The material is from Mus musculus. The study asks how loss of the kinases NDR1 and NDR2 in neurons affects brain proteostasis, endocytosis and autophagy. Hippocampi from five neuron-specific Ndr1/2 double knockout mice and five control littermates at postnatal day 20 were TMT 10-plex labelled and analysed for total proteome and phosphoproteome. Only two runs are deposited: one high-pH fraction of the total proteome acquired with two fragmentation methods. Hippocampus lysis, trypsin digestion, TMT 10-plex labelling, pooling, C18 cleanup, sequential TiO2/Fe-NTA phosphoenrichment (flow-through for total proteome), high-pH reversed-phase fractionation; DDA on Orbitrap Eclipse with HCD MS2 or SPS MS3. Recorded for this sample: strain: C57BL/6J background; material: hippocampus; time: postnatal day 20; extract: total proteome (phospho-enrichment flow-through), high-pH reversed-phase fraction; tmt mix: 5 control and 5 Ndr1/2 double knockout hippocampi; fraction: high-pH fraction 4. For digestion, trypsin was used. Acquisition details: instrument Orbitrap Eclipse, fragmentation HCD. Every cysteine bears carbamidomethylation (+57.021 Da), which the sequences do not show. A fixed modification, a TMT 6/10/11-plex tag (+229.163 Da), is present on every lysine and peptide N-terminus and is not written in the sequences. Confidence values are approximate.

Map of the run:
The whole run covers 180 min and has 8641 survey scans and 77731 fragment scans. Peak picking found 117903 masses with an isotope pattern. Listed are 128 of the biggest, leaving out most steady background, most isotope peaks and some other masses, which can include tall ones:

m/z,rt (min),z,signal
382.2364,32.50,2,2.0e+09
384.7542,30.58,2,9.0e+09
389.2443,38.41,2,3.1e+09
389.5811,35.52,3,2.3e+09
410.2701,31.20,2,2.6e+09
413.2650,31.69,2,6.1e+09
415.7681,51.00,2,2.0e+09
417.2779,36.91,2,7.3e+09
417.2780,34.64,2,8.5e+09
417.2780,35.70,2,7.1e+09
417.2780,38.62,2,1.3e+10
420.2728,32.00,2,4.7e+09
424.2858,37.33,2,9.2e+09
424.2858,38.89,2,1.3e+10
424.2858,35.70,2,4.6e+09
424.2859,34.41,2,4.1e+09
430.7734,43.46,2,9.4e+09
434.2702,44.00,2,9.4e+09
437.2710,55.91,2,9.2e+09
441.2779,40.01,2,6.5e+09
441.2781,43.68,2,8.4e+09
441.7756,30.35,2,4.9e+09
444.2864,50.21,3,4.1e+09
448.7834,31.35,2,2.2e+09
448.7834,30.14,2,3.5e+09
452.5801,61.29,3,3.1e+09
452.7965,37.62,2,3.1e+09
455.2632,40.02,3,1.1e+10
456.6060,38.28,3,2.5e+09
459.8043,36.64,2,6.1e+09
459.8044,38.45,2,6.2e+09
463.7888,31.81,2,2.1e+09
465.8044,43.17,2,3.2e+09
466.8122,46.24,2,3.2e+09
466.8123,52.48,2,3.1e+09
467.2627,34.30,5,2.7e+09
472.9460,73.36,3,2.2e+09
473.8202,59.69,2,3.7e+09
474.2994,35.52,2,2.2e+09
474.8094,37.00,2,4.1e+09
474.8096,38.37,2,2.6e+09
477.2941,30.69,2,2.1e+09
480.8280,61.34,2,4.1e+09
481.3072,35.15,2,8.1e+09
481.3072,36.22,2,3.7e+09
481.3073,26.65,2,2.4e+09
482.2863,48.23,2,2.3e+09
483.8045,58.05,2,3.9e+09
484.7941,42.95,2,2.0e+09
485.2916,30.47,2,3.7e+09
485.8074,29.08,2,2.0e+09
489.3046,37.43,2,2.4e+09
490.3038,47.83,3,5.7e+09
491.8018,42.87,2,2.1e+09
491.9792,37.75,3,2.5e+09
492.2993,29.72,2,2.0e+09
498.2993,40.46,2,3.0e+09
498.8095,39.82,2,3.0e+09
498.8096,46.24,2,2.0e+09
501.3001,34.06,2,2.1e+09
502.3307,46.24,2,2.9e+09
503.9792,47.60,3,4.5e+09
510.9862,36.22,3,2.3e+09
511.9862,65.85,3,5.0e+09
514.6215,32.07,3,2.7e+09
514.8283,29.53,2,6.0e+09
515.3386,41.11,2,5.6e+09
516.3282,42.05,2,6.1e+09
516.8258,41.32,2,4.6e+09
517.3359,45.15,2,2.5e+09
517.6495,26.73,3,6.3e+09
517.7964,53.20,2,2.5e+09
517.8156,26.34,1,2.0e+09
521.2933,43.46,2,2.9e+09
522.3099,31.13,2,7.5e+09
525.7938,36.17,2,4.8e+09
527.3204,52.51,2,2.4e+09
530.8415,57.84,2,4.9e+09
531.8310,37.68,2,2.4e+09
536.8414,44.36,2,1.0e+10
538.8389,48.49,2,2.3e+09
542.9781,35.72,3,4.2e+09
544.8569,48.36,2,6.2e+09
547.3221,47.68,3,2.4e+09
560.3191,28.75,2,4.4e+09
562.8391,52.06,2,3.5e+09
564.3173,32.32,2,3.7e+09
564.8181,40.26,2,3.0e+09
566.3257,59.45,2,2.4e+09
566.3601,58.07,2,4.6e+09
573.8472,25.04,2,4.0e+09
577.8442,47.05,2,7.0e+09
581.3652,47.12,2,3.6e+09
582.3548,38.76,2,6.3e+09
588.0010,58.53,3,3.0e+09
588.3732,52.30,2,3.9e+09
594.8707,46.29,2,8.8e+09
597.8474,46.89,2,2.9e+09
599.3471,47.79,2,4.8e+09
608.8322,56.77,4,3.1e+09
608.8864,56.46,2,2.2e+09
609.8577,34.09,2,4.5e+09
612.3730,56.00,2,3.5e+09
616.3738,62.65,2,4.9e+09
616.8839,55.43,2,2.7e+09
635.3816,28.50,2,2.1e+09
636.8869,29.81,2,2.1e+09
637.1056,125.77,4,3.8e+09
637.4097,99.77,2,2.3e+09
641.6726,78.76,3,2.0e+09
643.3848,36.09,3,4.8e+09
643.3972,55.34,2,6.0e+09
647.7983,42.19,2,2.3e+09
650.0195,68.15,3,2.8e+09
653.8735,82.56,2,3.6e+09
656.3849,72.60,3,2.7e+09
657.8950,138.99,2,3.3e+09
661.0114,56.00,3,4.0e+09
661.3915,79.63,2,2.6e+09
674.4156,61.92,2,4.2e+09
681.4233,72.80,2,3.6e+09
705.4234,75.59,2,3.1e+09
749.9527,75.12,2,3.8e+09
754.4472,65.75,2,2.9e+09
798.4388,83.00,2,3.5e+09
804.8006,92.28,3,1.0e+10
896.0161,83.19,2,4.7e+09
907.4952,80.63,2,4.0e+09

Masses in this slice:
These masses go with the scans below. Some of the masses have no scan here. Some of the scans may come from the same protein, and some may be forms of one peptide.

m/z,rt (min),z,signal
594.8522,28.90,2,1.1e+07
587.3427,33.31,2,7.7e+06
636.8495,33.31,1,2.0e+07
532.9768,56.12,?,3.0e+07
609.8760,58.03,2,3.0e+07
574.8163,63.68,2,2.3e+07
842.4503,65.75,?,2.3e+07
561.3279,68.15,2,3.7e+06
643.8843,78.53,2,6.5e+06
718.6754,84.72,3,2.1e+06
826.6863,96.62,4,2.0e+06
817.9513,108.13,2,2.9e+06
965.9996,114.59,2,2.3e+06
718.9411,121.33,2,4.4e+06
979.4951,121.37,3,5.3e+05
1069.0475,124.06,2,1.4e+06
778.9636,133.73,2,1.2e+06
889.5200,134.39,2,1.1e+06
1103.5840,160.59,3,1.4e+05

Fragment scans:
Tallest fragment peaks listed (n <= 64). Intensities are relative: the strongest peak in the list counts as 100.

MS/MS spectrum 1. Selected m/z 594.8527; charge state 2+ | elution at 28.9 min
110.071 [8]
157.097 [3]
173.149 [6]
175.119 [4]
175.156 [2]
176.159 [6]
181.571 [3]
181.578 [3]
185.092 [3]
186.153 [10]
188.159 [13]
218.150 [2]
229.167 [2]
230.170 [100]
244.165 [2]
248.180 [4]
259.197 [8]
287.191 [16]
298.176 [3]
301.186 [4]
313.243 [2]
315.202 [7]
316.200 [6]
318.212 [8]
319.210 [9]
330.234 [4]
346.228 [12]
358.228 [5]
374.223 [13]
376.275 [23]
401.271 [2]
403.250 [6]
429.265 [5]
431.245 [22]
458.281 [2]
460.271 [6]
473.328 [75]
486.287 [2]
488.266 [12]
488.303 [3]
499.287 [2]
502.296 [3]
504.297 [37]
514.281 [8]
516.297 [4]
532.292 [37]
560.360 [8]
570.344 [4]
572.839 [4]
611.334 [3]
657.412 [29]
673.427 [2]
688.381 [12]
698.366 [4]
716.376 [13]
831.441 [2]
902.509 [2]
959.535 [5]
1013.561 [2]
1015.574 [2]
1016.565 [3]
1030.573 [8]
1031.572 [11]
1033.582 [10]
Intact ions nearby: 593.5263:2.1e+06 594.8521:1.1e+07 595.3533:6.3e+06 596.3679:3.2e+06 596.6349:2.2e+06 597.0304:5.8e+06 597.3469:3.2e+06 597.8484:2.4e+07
Peptide candidates:
- GSGTPSPK, 99%
From: a variant or close relative of FSD1-like protein (Fsd1l, Q8BYN5)
Annotated peaks: 157.10 [internal-PS-CO] | 185.09 [internal-PS] | 230.17 [intact tag] | 259.20 [a1] | 287.19 [b1] | 346.23 [a2] | 374.22 [b2] | 376.28 [y1] | 403.25 [a3] | 431.25 [b3] | 473.33 [y2] | 504.30 [a4] | 514.28 [b4-H2O] | 532.29 [b4] | 560.36 [y3] | 611.33 [b5-H2O] | 657.41 [y4] | 688.38 [a6] | 698.37 [b6-H2O] | 716.38 [b6] | 902.51 [y7]

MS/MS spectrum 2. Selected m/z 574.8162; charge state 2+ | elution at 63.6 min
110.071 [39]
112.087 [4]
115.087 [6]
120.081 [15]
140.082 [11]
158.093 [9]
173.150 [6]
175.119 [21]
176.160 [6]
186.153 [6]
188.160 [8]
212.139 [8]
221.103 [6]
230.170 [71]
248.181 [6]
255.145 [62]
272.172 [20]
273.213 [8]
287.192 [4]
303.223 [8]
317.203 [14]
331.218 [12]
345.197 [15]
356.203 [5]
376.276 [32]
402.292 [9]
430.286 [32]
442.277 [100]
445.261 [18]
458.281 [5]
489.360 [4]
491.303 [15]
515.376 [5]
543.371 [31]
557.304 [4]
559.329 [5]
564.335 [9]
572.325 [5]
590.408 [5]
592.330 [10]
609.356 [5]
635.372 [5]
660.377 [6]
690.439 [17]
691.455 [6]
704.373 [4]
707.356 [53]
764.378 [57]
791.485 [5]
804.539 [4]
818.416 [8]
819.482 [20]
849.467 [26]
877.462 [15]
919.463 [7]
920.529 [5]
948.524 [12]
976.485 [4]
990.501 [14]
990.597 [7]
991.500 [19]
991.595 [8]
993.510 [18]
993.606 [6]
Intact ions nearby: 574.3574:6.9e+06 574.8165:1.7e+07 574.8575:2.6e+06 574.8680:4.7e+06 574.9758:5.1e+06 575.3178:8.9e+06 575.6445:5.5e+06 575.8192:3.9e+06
Peptide candidates:
- TNFDGLPR, 99%
From: FSD1-like protein (Fsd1l, Q8BYN5)
Annotated peaks: 112.09 [imm. R-NH3] | 120.08 [imm. F] | 158.09 [y1-NH3] | 175.12 [y1] | 230.17 [intact tag] | 255.15 [y2-NH3] | 272.17 [y2] | 303.22 [a1] | 331.22 [b1] | 442.28 [y4] | 445.26 [b2] | 557.30 [y5] | 564.34 [a3] | 592.33 [b3] | 704.37 [y6] | 707.36 [b4] | 764.38 [b5] | 818.42 [y7] | 849.47 [a6] | 877.46 [b6]

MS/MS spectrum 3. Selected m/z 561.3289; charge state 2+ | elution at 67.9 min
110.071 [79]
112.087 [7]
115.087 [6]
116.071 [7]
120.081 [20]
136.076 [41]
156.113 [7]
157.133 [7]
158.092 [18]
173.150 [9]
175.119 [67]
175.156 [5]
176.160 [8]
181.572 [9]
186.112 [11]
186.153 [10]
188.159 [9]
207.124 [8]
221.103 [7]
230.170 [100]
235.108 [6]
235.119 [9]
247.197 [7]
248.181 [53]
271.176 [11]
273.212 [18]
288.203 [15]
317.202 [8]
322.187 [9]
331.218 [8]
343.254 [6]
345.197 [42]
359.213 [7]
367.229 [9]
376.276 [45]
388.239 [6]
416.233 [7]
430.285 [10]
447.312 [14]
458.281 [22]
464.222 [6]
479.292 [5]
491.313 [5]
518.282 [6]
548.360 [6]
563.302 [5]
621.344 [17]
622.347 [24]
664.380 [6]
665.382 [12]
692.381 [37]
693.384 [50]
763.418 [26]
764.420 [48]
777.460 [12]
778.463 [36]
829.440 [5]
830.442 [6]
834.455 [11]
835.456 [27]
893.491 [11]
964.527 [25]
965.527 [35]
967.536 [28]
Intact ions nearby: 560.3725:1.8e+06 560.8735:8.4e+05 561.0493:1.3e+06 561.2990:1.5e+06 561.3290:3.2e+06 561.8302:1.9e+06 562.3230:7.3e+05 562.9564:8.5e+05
Peptide candidates:
- DIYAAAIR, 99%
From: HECT domain E3 ubiquitin protein ligase 4 (Hectd4, E9Q2E4)
Annotated peaks: 112.09 [imm. R-NH3] | 136.08 [imm. Y] | 158.09 [y1-NH3] | 175.12 [y1] | 230.17 [intact tag] | 271.18 [y2-NH3] | 288.20 [y2] | 317.20 [a1] | 345.20 [b1] | 458.28 [b2] | 621.34 [b3] | 664.38 [y6] | 692.38 [b4] | 763.42 [b5] | 777.46 [y7] | 834.46 [b6]

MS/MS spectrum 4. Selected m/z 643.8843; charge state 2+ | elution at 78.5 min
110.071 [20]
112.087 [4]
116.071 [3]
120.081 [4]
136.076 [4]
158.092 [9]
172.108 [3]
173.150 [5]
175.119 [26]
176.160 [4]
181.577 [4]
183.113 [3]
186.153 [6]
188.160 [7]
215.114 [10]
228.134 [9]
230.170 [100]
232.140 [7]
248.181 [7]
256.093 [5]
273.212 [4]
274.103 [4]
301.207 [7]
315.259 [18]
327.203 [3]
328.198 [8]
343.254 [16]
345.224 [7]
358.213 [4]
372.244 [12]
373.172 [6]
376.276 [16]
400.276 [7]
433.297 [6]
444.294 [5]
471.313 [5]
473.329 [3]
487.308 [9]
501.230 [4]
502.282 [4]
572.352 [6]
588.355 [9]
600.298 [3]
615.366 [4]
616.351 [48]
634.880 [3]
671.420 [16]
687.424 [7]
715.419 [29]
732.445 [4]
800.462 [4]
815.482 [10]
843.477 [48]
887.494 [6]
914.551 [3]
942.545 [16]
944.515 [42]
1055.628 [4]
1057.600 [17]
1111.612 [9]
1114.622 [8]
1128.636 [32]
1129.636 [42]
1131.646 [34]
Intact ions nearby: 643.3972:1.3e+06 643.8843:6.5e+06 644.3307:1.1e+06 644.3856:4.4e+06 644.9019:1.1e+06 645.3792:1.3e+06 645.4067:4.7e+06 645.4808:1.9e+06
Peptide candidates:
- IGSEVQVLGR, 99%
From: HECT domain E3 ubiquitin protein ligase 4 (Hectd4, E9Q2E4)
Annotated peaks: 112.09 [imm. R-NH3] | 158.09 [y1-NH3] | 175.12 [y1] | 215.11 [y2-NH3] | 228.13 [internal-VQ] | 230.17 [intact tag] | 232.14 [y2] | 256.09 [internal-GSE-H2O] | 274.10 [internal-GSE] | 315.26 [a1] | 327.20 [internal-VQV] | 328.20 [y3-NH3] | 343.25 [b1] | 345.22 [y3] | 373.17 [internal-GSEV] | 400.28 [b2] | 444.29 [y4] | 487.31 [b3] | 572.35 [y5] | 588.36 [a4] | 616.35 [b4] | 634.88 [precursor-H2O++] | 671.42 [y6] | 687.42 [a5] | 715.42 [b5] | 800.46 [y7] | 815.48 [a6] | 843.48 [b6] | 887.49 [y8] | 914.55 [a7] | 942.55 [b7] | 944.52 [y9] | 1055.63 [b8]

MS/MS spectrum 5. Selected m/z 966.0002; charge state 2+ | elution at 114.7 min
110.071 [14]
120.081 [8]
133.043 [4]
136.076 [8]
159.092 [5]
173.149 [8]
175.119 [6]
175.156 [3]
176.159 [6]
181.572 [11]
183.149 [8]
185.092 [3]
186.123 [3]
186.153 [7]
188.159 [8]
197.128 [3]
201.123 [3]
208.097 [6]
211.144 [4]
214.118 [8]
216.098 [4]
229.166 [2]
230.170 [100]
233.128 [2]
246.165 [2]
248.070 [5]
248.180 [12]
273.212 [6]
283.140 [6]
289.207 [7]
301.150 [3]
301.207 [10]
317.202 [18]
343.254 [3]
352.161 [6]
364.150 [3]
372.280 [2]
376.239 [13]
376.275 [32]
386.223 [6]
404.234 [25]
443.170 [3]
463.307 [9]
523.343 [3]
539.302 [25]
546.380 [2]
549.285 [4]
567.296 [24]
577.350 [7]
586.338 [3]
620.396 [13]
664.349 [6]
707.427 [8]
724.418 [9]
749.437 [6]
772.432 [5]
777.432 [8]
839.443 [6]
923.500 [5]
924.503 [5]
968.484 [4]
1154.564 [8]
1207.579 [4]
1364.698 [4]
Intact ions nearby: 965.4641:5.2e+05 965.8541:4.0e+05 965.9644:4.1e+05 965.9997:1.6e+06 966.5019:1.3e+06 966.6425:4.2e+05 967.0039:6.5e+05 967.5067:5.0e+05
Peptide candidates:
- SSYPIWEDFNSK, 99%
From: Protein MTSS 2 (Mtss2, Q6P9S0)
Annotated peaks: 120.08 [imm. F] | 136.08 [imm. Y] | 159.09 [imm. W] | 183.15 [internal-PI-CO] | 211.14 [internal-PI] | 230.17 [intact tag] | 289.21 [a1] | 317.20 [b1] | 376.24 [a2] | 376.28 [y1] | 386.22 [b2-H2O] | 404.23 [b2] | 463.31 [y2] | 539.30 [a3] | 549.29 [b3-H2O] | 567.30 [b3] | 577.35 [y3] | 664.35 [b4] | 724.42 [y4] | 749.44 [a5] | 777.43 [b5] | 839.44 [y5] | 968.48 [y6] | 1154.56 [y7] | 1207.58 [b8] | 1364.70 [y9]

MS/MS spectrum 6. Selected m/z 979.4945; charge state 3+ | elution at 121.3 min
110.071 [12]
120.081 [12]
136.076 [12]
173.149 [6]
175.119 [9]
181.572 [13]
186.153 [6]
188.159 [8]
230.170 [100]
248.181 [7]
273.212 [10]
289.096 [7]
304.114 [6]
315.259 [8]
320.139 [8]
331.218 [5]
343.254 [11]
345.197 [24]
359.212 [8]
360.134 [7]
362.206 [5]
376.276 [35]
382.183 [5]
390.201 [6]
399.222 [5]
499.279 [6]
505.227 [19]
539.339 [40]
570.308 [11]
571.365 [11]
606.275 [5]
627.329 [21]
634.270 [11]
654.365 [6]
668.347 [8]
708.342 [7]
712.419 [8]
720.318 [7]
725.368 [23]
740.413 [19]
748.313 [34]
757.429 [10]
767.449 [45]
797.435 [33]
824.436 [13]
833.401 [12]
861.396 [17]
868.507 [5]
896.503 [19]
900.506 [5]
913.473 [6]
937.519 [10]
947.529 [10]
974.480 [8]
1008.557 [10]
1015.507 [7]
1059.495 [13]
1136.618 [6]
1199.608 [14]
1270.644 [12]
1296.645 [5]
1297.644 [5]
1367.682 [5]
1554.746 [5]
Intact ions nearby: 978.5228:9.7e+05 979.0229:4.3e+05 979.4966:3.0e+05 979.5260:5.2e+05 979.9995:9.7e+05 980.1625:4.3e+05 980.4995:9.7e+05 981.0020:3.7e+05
Peptide candidates:
- DPQGLGVTSDAIADACQALVGPTAHSR, 99%
From: HECT domain E3 ubiquitin protein ligase 4 (Hectd4, E9Q2E4)
Annotated peaks: 110.07 [imm. H] | 175.12 [y1] | 230.17 [intact tag] | 304.11 [internal-TSD] | 345.20 [b1] | 360.13 [internal-ACQ] | 382.18 [y3-NH3] | 570.31 [b3] | 627.33 [b4] | 668.35 [y6] | 708.34 [y7-NH3] | 712.42 [a5] | 725.37 [y7] | 740.41 [b5] | 797.44 [b6] | 824.44 [y8] | 868.51 [a7] | 896.50 [b7] | 937.52 [y9] | 1008.56 [y10] | 1136.62 [y11] | 1199.61 [b10] | 1270.64 [b11] | 1296.65 [y12] | 1297.64 [y12 isotope] | 1367.68 [y13]

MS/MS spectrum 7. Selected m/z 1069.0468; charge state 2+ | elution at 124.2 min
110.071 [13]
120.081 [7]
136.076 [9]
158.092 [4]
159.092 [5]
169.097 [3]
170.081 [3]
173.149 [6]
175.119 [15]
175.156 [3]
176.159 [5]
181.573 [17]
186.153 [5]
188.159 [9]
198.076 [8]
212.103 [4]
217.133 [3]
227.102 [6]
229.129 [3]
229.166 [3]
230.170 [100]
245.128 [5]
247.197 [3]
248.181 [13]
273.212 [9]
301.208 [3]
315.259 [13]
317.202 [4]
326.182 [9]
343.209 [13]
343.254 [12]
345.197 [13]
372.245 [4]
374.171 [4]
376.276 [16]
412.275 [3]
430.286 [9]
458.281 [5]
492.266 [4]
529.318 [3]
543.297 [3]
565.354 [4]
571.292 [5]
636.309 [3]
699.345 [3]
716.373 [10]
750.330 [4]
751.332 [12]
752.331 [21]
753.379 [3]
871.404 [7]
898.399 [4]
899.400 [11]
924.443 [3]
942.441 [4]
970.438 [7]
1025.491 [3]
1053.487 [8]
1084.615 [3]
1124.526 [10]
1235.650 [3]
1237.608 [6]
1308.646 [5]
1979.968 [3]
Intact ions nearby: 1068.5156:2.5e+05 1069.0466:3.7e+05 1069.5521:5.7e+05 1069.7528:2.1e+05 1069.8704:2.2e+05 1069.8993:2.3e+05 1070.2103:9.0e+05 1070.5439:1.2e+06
Peptide candidates:
- LSYCGGGEALAIPFEPAR, 99%
From: UPF0598 protein C8orf82 homolog (Q8VE95)
Annotated peaks: 120.08 [imm. F] | 136.08 [imm. Y] | 158.09 [y1-NH3] | 175.12 [y1] | 229.13 [y2-NH3] | 230.17 [intact tag] | 315.26 [a1] | 326.18 [y3-NH3] | 343.21 [y3] | 343.25 [b1] | 374.17 [internal-PFE] | 412.28 [b2-H2O] | 430.29 [b2] | 565.35 [a3] | 699.35 [y6-NH3] | 716.37 [y6] | 753.38 [b4] | 924.44 [b7] | 1025.49 [a8] | 1053.49 [b8] | 1084.62 [y10] | 1124.53 [b9] | 1237.61 [b10] | 1308.65 [b11]

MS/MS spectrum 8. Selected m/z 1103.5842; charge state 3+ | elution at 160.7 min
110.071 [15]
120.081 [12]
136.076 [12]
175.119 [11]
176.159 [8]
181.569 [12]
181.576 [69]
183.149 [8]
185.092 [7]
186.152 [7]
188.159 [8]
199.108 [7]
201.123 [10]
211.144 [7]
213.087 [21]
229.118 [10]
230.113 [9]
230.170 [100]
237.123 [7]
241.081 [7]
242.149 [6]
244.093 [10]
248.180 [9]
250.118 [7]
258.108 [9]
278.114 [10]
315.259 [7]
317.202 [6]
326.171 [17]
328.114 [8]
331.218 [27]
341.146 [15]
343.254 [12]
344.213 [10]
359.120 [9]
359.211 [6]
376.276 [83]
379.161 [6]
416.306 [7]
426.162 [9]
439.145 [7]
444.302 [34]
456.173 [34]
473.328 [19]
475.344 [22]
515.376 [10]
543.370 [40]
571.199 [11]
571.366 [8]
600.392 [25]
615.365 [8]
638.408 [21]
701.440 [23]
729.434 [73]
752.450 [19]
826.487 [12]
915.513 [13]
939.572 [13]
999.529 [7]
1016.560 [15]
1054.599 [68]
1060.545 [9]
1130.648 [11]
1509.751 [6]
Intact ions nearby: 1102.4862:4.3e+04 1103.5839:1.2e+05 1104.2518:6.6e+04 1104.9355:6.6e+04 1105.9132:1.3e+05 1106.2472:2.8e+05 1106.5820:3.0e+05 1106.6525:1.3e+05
Peptide candidates:
- TLVGEPLDPDQDLQEADILTYNYVK via the M+1 peak, 99%
From: HECT domain E3 ubiquitin protein ligase 4 (Hectd4, E9Q2E4)
Annotated peaks: 136.08 [imm. Y] | 183.15 [internal-PL-CO] | 185.09 [internal-DP-CO] | 201.12 [internal-LD-CO] | 211.14 [internal-PL] | 213.09 [internal-DP] | 229.12 [internal-LD] | 230.11 [internal-QE-CO] | 230.17 [intact tag] | 242.15 [internal-LQ] | 244.09 [internal-DQ] | 250.12 [internal-YN-CO] | 258.11 [internal-QE] | 278.11 [internal-YN] | 326.17 [internal-PLD] | 328.11 [internal-DPD] | 331.22 [b1] | 341.15 [internal-PDQ] | 359.12 [internal-DQD] | 376.28 [y1] | 379.16 [internal-TYN] | 416.31 [a2] | 444.30 [b2] | 456.17 [internal-DPDQ] | 475.34 [y2] | 515.38 [a3] | 543.37 [b3] | 600.39 [b4] | 638.41 [y3] | 701.44 [a5] | 729.43 [b5] | 752.45 [y4] | 826.49 [b6] | 915.51 [y5] | 939.57 [b7] | 999.53 [y6-NH3] | 1016.56 [y6] | 1054.60 [b8] | 1509.75 [b12]

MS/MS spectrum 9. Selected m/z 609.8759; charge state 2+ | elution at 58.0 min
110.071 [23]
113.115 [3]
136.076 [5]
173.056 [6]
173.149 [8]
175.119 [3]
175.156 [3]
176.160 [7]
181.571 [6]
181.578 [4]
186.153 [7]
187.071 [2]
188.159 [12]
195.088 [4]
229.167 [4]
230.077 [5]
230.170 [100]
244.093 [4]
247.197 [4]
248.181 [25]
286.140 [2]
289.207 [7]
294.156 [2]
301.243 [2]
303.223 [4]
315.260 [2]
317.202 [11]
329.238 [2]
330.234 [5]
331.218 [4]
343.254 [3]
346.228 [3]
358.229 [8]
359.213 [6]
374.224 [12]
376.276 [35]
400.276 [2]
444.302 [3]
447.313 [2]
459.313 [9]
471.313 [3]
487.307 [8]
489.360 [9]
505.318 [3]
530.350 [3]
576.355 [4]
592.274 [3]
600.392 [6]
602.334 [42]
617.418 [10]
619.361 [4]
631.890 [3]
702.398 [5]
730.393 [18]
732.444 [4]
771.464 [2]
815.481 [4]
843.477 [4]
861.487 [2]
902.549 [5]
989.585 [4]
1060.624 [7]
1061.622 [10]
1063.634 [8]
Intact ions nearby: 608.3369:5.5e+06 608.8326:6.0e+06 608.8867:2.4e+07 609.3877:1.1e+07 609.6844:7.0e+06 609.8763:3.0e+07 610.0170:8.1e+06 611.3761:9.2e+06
Peptide candidates:
- SGLDQIK, 99%
From: HECT domain E3 ubiquitin protein ligase 4 (Hectd4, E9Q2E4)
Annotated peaks: 230.17 [intact tag] | 286.14 [internal-GLD] | 289.21 [a1] | 317.20 [b1] | 346.23 [a2] | 374.22 [b2] | 376.28 [y1] | 459.31 [a3] | 487.31 [b3] | 489.36 [y2] | 600.39 [y3-NH3] | 602.33 [b4] | 617.42 [y3] | 702.40 [a5] | 730.39 [b5] | 732.44 [y4] | 815.48 [a6] | 843.48 [b6] | 902.55 [y6]

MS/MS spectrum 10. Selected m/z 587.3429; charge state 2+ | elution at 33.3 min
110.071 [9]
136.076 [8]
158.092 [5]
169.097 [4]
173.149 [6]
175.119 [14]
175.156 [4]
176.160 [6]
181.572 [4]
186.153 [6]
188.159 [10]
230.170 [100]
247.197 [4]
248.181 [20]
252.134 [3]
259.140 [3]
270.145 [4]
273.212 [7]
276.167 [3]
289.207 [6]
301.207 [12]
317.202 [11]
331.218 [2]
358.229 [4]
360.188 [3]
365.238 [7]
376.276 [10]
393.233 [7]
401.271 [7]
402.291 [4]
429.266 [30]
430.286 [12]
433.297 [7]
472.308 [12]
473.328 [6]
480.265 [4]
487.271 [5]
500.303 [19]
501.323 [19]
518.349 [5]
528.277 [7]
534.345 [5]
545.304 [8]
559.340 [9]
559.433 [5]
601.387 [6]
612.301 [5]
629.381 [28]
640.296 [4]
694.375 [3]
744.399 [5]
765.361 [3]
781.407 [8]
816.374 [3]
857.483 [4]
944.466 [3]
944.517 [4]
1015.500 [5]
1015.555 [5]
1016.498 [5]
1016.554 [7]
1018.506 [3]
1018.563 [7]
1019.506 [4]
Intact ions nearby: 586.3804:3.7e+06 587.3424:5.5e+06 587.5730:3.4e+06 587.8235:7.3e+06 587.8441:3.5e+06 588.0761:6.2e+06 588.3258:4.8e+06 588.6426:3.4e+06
Peptide candidates:
- SLAQPATTR, 99%
From: Protein MTSS 2 (Mtss2, Q6P9S0)
Annotated peaks: 158.09 [y1-NH3] | 175.12 [y1] | 230.17 [intact tag] | 252.13 [internal-PAT-H2O] | 259.14 [y2-NH3] | 270.15 [internal-PAT] | 276.17 [y2] | 289.21 [a1] | 317.20 [b1] | 360.19 [y3-NH3] | 402.29 [a2] | 430.29 [b2] | 473.33 [a3] | 501.32 [b3] | 528.28 [y5-NH3] | 545.30 [y5] | 601.39 [a4] | 629.38 [b4] | 744.40 [y7] | 857.48 [y8]

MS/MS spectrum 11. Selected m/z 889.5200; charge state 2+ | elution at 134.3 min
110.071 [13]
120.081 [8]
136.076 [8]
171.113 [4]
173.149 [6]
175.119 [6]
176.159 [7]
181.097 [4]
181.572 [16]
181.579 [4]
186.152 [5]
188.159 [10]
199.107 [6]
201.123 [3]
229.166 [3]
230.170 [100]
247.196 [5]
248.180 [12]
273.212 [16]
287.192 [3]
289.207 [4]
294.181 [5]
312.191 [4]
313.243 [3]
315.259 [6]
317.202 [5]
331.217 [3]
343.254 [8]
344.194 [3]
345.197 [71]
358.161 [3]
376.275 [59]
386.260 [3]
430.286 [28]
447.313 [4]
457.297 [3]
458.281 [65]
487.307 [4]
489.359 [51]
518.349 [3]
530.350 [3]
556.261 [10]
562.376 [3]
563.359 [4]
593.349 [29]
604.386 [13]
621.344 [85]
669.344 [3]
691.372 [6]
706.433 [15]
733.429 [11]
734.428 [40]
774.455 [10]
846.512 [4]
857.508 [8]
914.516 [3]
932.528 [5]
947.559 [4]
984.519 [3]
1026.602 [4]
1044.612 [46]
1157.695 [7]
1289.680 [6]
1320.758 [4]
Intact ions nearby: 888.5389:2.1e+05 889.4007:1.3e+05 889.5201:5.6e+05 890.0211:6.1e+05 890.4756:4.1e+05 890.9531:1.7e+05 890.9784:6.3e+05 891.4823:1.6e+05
Peptide candidates:
- DLYLPTIEDIK, 99%
From: HECT domain E3 ubiquitin protein ligase 4 (Hectd4, E9Q2E4)
Annotated peaks: 136.08 [imm. Y] | 171.11 [internal-PT-CO] | 181.10 [internal-PT-H2O] | 199.11 [internal-PT] | 230.17 [intact tag] | 294.18 [internal-LPT-H2O] | 312.19 [internal-LPT] | 317.20 [a1] | 345.20 [b1] | 358.16 [internal-IED] | 376.28 [y1] | 430.29 [a2] | 458.28 [b2] | 489.36 [y2] | 556.26 [internal-PTIED] | 593.35 [a3] | 604.39 [y3] | 621.34 [b3] | 669.34 [internal-PTIEDI] | 706.43 [a4] | 733.43 [y4] | 734.43 [b4] | 846.51 [y5] | 914.52 [b6-H2O] | 932.53 [b6] | 947.56 [y6] | 1026.60 [y7-H2O] | 1044.61 [y7] | 1157.70 [y8] | 1289.68 [b9] | 1320.76 [y9]

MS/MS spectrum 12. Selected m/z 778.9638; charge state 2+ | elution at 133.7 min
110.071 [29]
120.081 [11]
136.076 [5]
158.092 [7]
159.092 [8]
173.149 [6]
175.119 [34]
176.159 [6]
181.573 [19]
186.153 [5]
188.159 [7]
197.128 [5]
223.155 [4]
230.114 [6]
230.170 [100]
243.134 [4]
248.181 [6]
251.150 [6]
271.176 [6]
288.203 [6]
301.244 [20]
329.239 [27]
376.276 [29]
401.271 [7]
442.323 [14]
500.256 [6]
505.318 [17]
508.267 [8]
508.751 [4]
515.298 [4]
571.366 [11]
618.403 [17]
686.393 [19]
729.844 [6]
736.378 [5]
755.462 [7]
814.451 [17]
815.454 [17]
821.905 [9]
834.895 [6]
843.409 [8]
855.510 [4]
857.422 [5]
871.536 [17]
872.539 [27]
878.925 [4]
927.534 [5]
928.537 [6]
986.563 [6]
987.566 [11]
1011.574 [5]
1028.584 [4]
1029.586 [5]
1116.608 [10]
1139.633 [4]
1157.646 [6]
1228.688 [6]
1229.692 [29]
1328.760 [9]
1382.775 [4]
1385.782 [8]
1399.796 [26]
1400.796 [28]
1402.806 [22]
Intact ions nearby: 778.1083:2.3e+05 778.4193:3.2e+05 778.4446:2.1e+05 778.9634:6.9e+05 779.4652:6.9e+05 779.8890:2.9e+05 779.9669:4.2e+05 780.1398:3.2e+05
Peptide candidates:
- VLEDQLTQILR, 99%
From: HECT domain E3 ubiquitin protein ligase 4 (Hectd4, E9Q2E4)
Annotated peaks: 158.09 [y1-NH3] | 175.12 [y1] | 230.17 [intact tag] | 271.18 [y2-NH3] | 288.20 [y2] | 301.24 [a1] | 329.24 [b1] | 442.32 [b2] | 571.37 [b3] | 686.39 [b4] | 814.45 [b5] | 815.45 [b5 isotope] | 871.54 [y7] | 927.53 [b6] | 986.56 [y8] | 1028.58 [b7] | 1228.69 [y10]

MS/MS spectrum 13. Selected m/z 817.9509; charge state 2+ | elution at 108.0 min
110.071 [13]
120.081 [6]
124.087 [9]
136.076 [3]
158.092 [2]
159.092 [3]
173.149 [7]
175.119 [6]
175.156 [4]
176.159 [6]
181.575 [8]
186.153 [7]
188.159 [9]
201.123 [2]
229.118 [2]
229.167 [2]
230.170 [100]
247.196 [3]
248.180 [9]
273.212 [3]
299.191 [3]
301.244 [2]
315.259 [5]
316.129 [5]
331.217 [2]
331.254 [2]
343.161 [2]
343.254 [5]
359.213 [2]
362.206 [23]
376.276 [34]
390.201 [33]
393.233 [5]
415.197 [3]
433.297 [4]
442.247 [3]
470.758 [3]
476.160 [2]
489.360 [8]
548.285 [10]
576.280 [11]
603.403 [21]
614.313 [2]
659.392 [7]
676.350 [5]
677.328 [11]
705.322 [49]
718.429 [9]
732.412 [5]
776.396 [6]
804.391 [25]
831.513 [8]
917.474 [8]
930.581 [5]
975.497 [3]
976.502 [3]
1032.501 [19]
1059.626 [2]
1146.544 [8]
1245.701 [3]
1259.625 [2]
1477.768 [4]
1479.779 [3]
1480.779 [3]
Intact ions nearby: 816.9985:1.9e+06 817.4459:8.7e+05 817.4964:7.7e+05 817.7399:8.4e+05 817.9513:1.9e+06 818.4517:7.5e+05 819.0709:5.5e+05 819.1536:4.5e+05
Peptide candidates:
- CWEVIDNIK, 99%
From: FSD1-like protein (Fsd1l, Q8BYN5)
Annotated peaks: 159.09 [imm. W] | 201.12 [internal-EV-CO] | 229.12 [internal-EV] | 230.17 [intact tag] | 316.13 [internal-WE] | 343.16 [internal-IDN] | 362.21 [a1] | 376.28 [y1] | 390.20 [b1] | 415.20 [internal-WEV] | 489.36 [y2] | 548.29 [a2] | 576.28 [b2] | 603.40 [y3] | 677.33 [a3] | 705.32 [b3] | 718.43 [y4] | 776.40 [a4] | 804.39 [b4] | 831.51 [y5] | 917.47 [b5] | 930.58 [y6] | 1032.50 [b6] | 1059.63 [y7] | 1146.54 [b7] | 1245.70 [y8] | 1259.63 [b8]

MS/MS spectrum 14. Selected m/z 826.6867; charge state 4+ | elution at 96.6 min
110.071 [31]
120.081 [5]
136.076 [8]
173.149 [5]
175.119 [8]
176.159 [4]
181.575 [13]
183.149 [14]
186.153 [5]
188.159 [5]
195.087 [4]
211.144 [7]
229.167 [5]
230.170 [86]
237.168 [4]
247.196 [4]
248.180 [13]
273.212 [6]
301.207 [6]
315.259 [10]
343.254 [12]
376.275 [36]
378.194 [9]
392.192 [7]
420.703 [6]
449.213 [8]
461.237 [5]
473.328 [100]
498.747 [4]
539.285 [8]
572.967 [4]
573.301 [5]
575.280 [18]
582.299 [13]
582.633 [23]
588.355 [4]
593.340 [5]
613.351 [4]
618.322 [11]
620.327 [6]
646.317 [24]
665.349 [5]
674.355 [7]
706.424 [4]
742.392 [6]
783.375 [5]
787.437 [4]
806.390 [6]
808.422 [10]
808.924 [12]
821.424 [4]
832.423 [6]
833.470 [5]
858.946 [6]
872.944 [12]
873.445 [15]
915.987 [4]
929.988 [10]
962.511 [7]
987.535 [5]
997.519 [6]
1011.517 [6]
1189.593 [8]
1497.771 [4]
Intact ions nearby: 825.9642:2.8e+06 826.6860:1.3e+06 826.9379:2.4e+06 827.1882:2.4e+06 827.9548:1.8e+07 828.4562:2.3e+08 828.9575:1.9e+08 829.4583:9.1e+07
Peptide candidates:
- ACNAHGGVFKDEIYIPLQDEDPK, 99%
From: HECT domain E3 ubiquitin protein ligase 4 (Hectd4, E9Q2E4)
Annotated peaks: 110.07 [imm. H] | 120.08 [imm. F] | 136.08 [imm. Y] | 183.15 [internal-IP-CO] | 195.09 [internal-HG] | 211.14 [internal-IP] | 230.17 [intact tag] | 237.17 [y2++] | 273.21 [a1] | 301.21 [b1] | 376.28 [y1] | 392.19 [b5++] | 420.70 [b6++] | 449.21 [b7++] | 461.24 [b2] | 473.33 [y2] | 498.75 [b8++] | 539.29 [b11+++] | 575.28 [b3] | 582.30 [b12+++] | 582.63 [b12+++ isotope] | 588.36 [y3] | 618.32 [a4] | 646.32 [b4] | 742.39 [b10-NH3++] | 783.38 [b5] | 808.42 [b11++] | 808.92 [b11++ isotope] | 832.42 [y5] | 872.94 [b12++] | 873.45 [b12++ isotope]

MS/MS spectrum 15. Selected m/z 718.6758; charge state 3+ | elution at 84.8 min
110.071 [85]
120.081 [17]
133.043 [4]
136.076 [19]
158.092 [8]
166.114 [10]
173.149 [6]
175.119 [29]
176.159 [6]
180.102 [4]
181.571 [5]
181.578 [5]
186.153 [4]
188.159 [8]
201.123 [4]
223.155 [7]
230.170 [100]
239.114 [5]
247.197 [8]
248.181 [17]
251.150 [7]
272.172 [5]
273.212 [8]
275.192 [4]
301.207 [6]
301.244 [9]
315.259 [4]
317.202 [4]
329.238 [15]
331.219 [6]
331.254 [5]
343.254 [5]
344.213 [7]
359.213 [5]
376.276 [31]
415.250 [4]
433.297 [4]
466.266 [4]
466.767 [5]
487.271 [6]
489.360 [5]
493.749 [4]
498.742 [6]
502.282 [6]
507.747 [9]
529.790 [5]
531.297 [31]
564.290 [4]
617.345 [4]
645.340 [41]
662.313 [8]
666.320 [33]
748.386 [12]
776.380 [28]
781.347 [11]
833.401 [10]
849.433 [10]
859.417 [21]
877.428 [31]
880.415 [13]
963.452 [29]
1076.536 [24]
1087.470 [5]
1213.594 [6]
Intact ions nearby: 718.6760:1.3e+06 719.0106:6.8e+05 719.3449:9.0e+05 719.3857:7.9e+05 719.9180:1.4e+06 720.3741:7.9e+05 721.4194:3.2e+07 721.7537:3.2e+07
Peptide candidates:
- VSDNMTHLM(+15.99)VDFSQER, 99%
From: FSD1-like protein (Fsd1l, Q8BYN5)
Annotated peaks: 110.07 [imm. H] | 120.08 [imm. F] | 158.09 [y1-NH3] | 175.12 [y1] | 223.16 [internal-HL-CO] | 230.17 [intact tag] | 239.11 [internal-TH] | 251.15 [internal-HL] | 301.24 [a1] | 329.24 [b1] | 498.74 [b7-H2O++] | 507.75 [b7++] | 531.30 [b3] | 564.29 [b8++] | 617.35 [a4] | 645.34 [b4] | 666.32 [y5] | 748.39 [a5] | 776.38 [b5] | 781.35 [y6] | 849.43 [a6] | 859.42 [b6-H2O] | 877.43 [b6] | 880.42 [y7] | 963.45 [y8-CH4SO] | 1076.54 [y9-CH4SO] | 1213.59 [y10-CH4SO]

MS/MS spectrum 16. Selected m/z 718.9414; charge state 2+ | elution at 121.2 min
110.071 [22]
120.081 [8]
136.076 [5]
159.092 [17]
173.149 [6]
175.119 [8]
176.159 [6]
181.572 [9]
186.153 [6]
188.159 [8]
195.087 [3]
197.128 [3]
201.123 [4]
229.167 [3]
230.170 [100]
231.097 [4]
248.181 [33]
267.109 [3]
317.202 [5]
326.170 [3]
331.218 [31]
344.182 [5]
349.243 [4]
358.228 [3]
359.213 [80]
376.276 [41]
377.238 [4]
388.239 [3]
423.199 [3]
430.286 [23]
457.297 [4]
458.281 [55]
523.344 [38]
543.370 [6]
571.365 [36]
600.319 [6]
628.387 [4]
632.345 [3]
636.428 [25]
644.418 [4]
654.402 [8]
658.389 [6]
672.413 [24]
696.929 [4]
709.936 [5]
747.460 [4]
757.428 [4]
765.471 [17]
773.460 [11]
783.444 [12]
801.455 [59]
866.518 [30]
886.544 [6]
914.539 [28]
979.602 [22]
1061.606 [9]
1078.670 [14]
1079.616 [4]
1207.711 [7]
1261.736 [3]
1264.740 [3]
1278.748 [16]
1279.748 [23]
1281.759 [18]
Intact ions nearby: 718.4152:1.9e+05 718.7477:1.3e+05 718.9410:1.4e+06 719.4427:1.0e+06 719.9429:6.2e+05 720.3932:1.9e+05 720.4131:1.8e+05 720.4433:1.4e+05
Peptide candidates:
- EVLTEIFK, 99%
From: HECT domain E3 ubiquitin protein ligase 4 (Hectd4, E9Q2E4)
Annotated peaks: 120.08 [imm. F] | 230.17 [intact tag] | 231.10 [internal-TE] | 326.17 [internal-LTE-H2O] | 331.22 [a1] | 344.18 [internal-LTE] | 359.21 [b1] | 376.28 [y1] | 430.29 [a2] | 458.28 [b2] | 523.34 [y2] | 543.37 [a3] | 571.37 [b3] | 636.43 [y3] | 644.42 [a4] | 654.40 [b4-H2O] | 672.41 [b4] | 709.94 [precursor-H2O++] | 747.46 [y4-H2O] | 765.47 [y4] | 773.46 [a5] | 783.44 [b5-H2O] | 801.46 [b5] | 866.52 [y5] | 886.54 [a6] | 914.54 [b6] | 979.60 [y6] | 1061.61 [b7] | 1078.67 [y7]

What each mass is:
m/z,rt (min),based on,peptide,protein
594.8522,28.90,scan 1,GSGTPSPK,a variant or close relative of Fsd1l
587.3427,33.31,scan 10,SLAQPATTR,Mtss2
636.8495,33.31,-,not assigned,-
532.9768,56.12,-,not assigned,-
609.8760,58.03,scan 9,SGLDQIK,Hectd4
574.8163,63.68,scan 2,TNFDGLPR,Fsd1l
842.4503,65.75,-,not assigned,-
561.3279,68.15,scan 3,DIYAAAIR,Hectd4
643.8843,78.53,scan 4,IGSEVQVLGR,Hectd4
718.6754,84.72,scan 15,VSDNMTHLM(+15.99)VDFSQER,Fsd1l
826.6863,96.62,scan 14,ACNAHGGVFKDEIYIPLQDEDPK,Hectd4
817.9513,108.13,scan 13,CWEVIDNIK,Fsd1l
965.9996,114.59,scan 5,SSYPIWEDFNSK,Mtss2
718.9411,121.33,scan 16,EVLTEIFK,Hectd4
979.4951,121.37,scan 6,DPQGLGVTSDAIADACQALVGPTAHSR,Hectd4
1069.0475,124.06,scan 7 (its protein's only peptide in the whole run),LSYCGGGEALAIPFEPAR,UPF0598 protein C8orf82 homolog (Q8VE95) (rests on one peptide)
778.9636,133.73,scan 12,VLEDQLTQILR,Hectd4
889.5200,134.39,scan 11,DLYLPTIEDIK,Hectd4
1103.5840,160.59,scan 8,TLVGEPLDPDQDLQEADILTYNYVK via the M+1 peak,Hectd4

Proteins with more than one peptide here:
- Scans 1, 2, 13 and 15: 4 peptides of FSD1-like protein (Fsd1l, Q8BYN5) or of its close relatives.
- Scans 3, 4, 6, 8, 9, 11, 12, 14 and 16: 9 peptides of HECT domain E3 ubiquitin protein ligase 4 (Hectd4, E9Q2E4). These scans cover residues 2169-2178, 2700-2706, 2734-2744, 3372-3398, 3421-3443, 3673-3680, 3731-3741, 4151-4175 and 4239-4246 of its 4418 residues.
- Scans 5 and 10: 2 peptides of Protein MTSS 2 (Mtss2, Q6P9S0). These scans cover residues 24-35 and 274-282 of its 715 residues.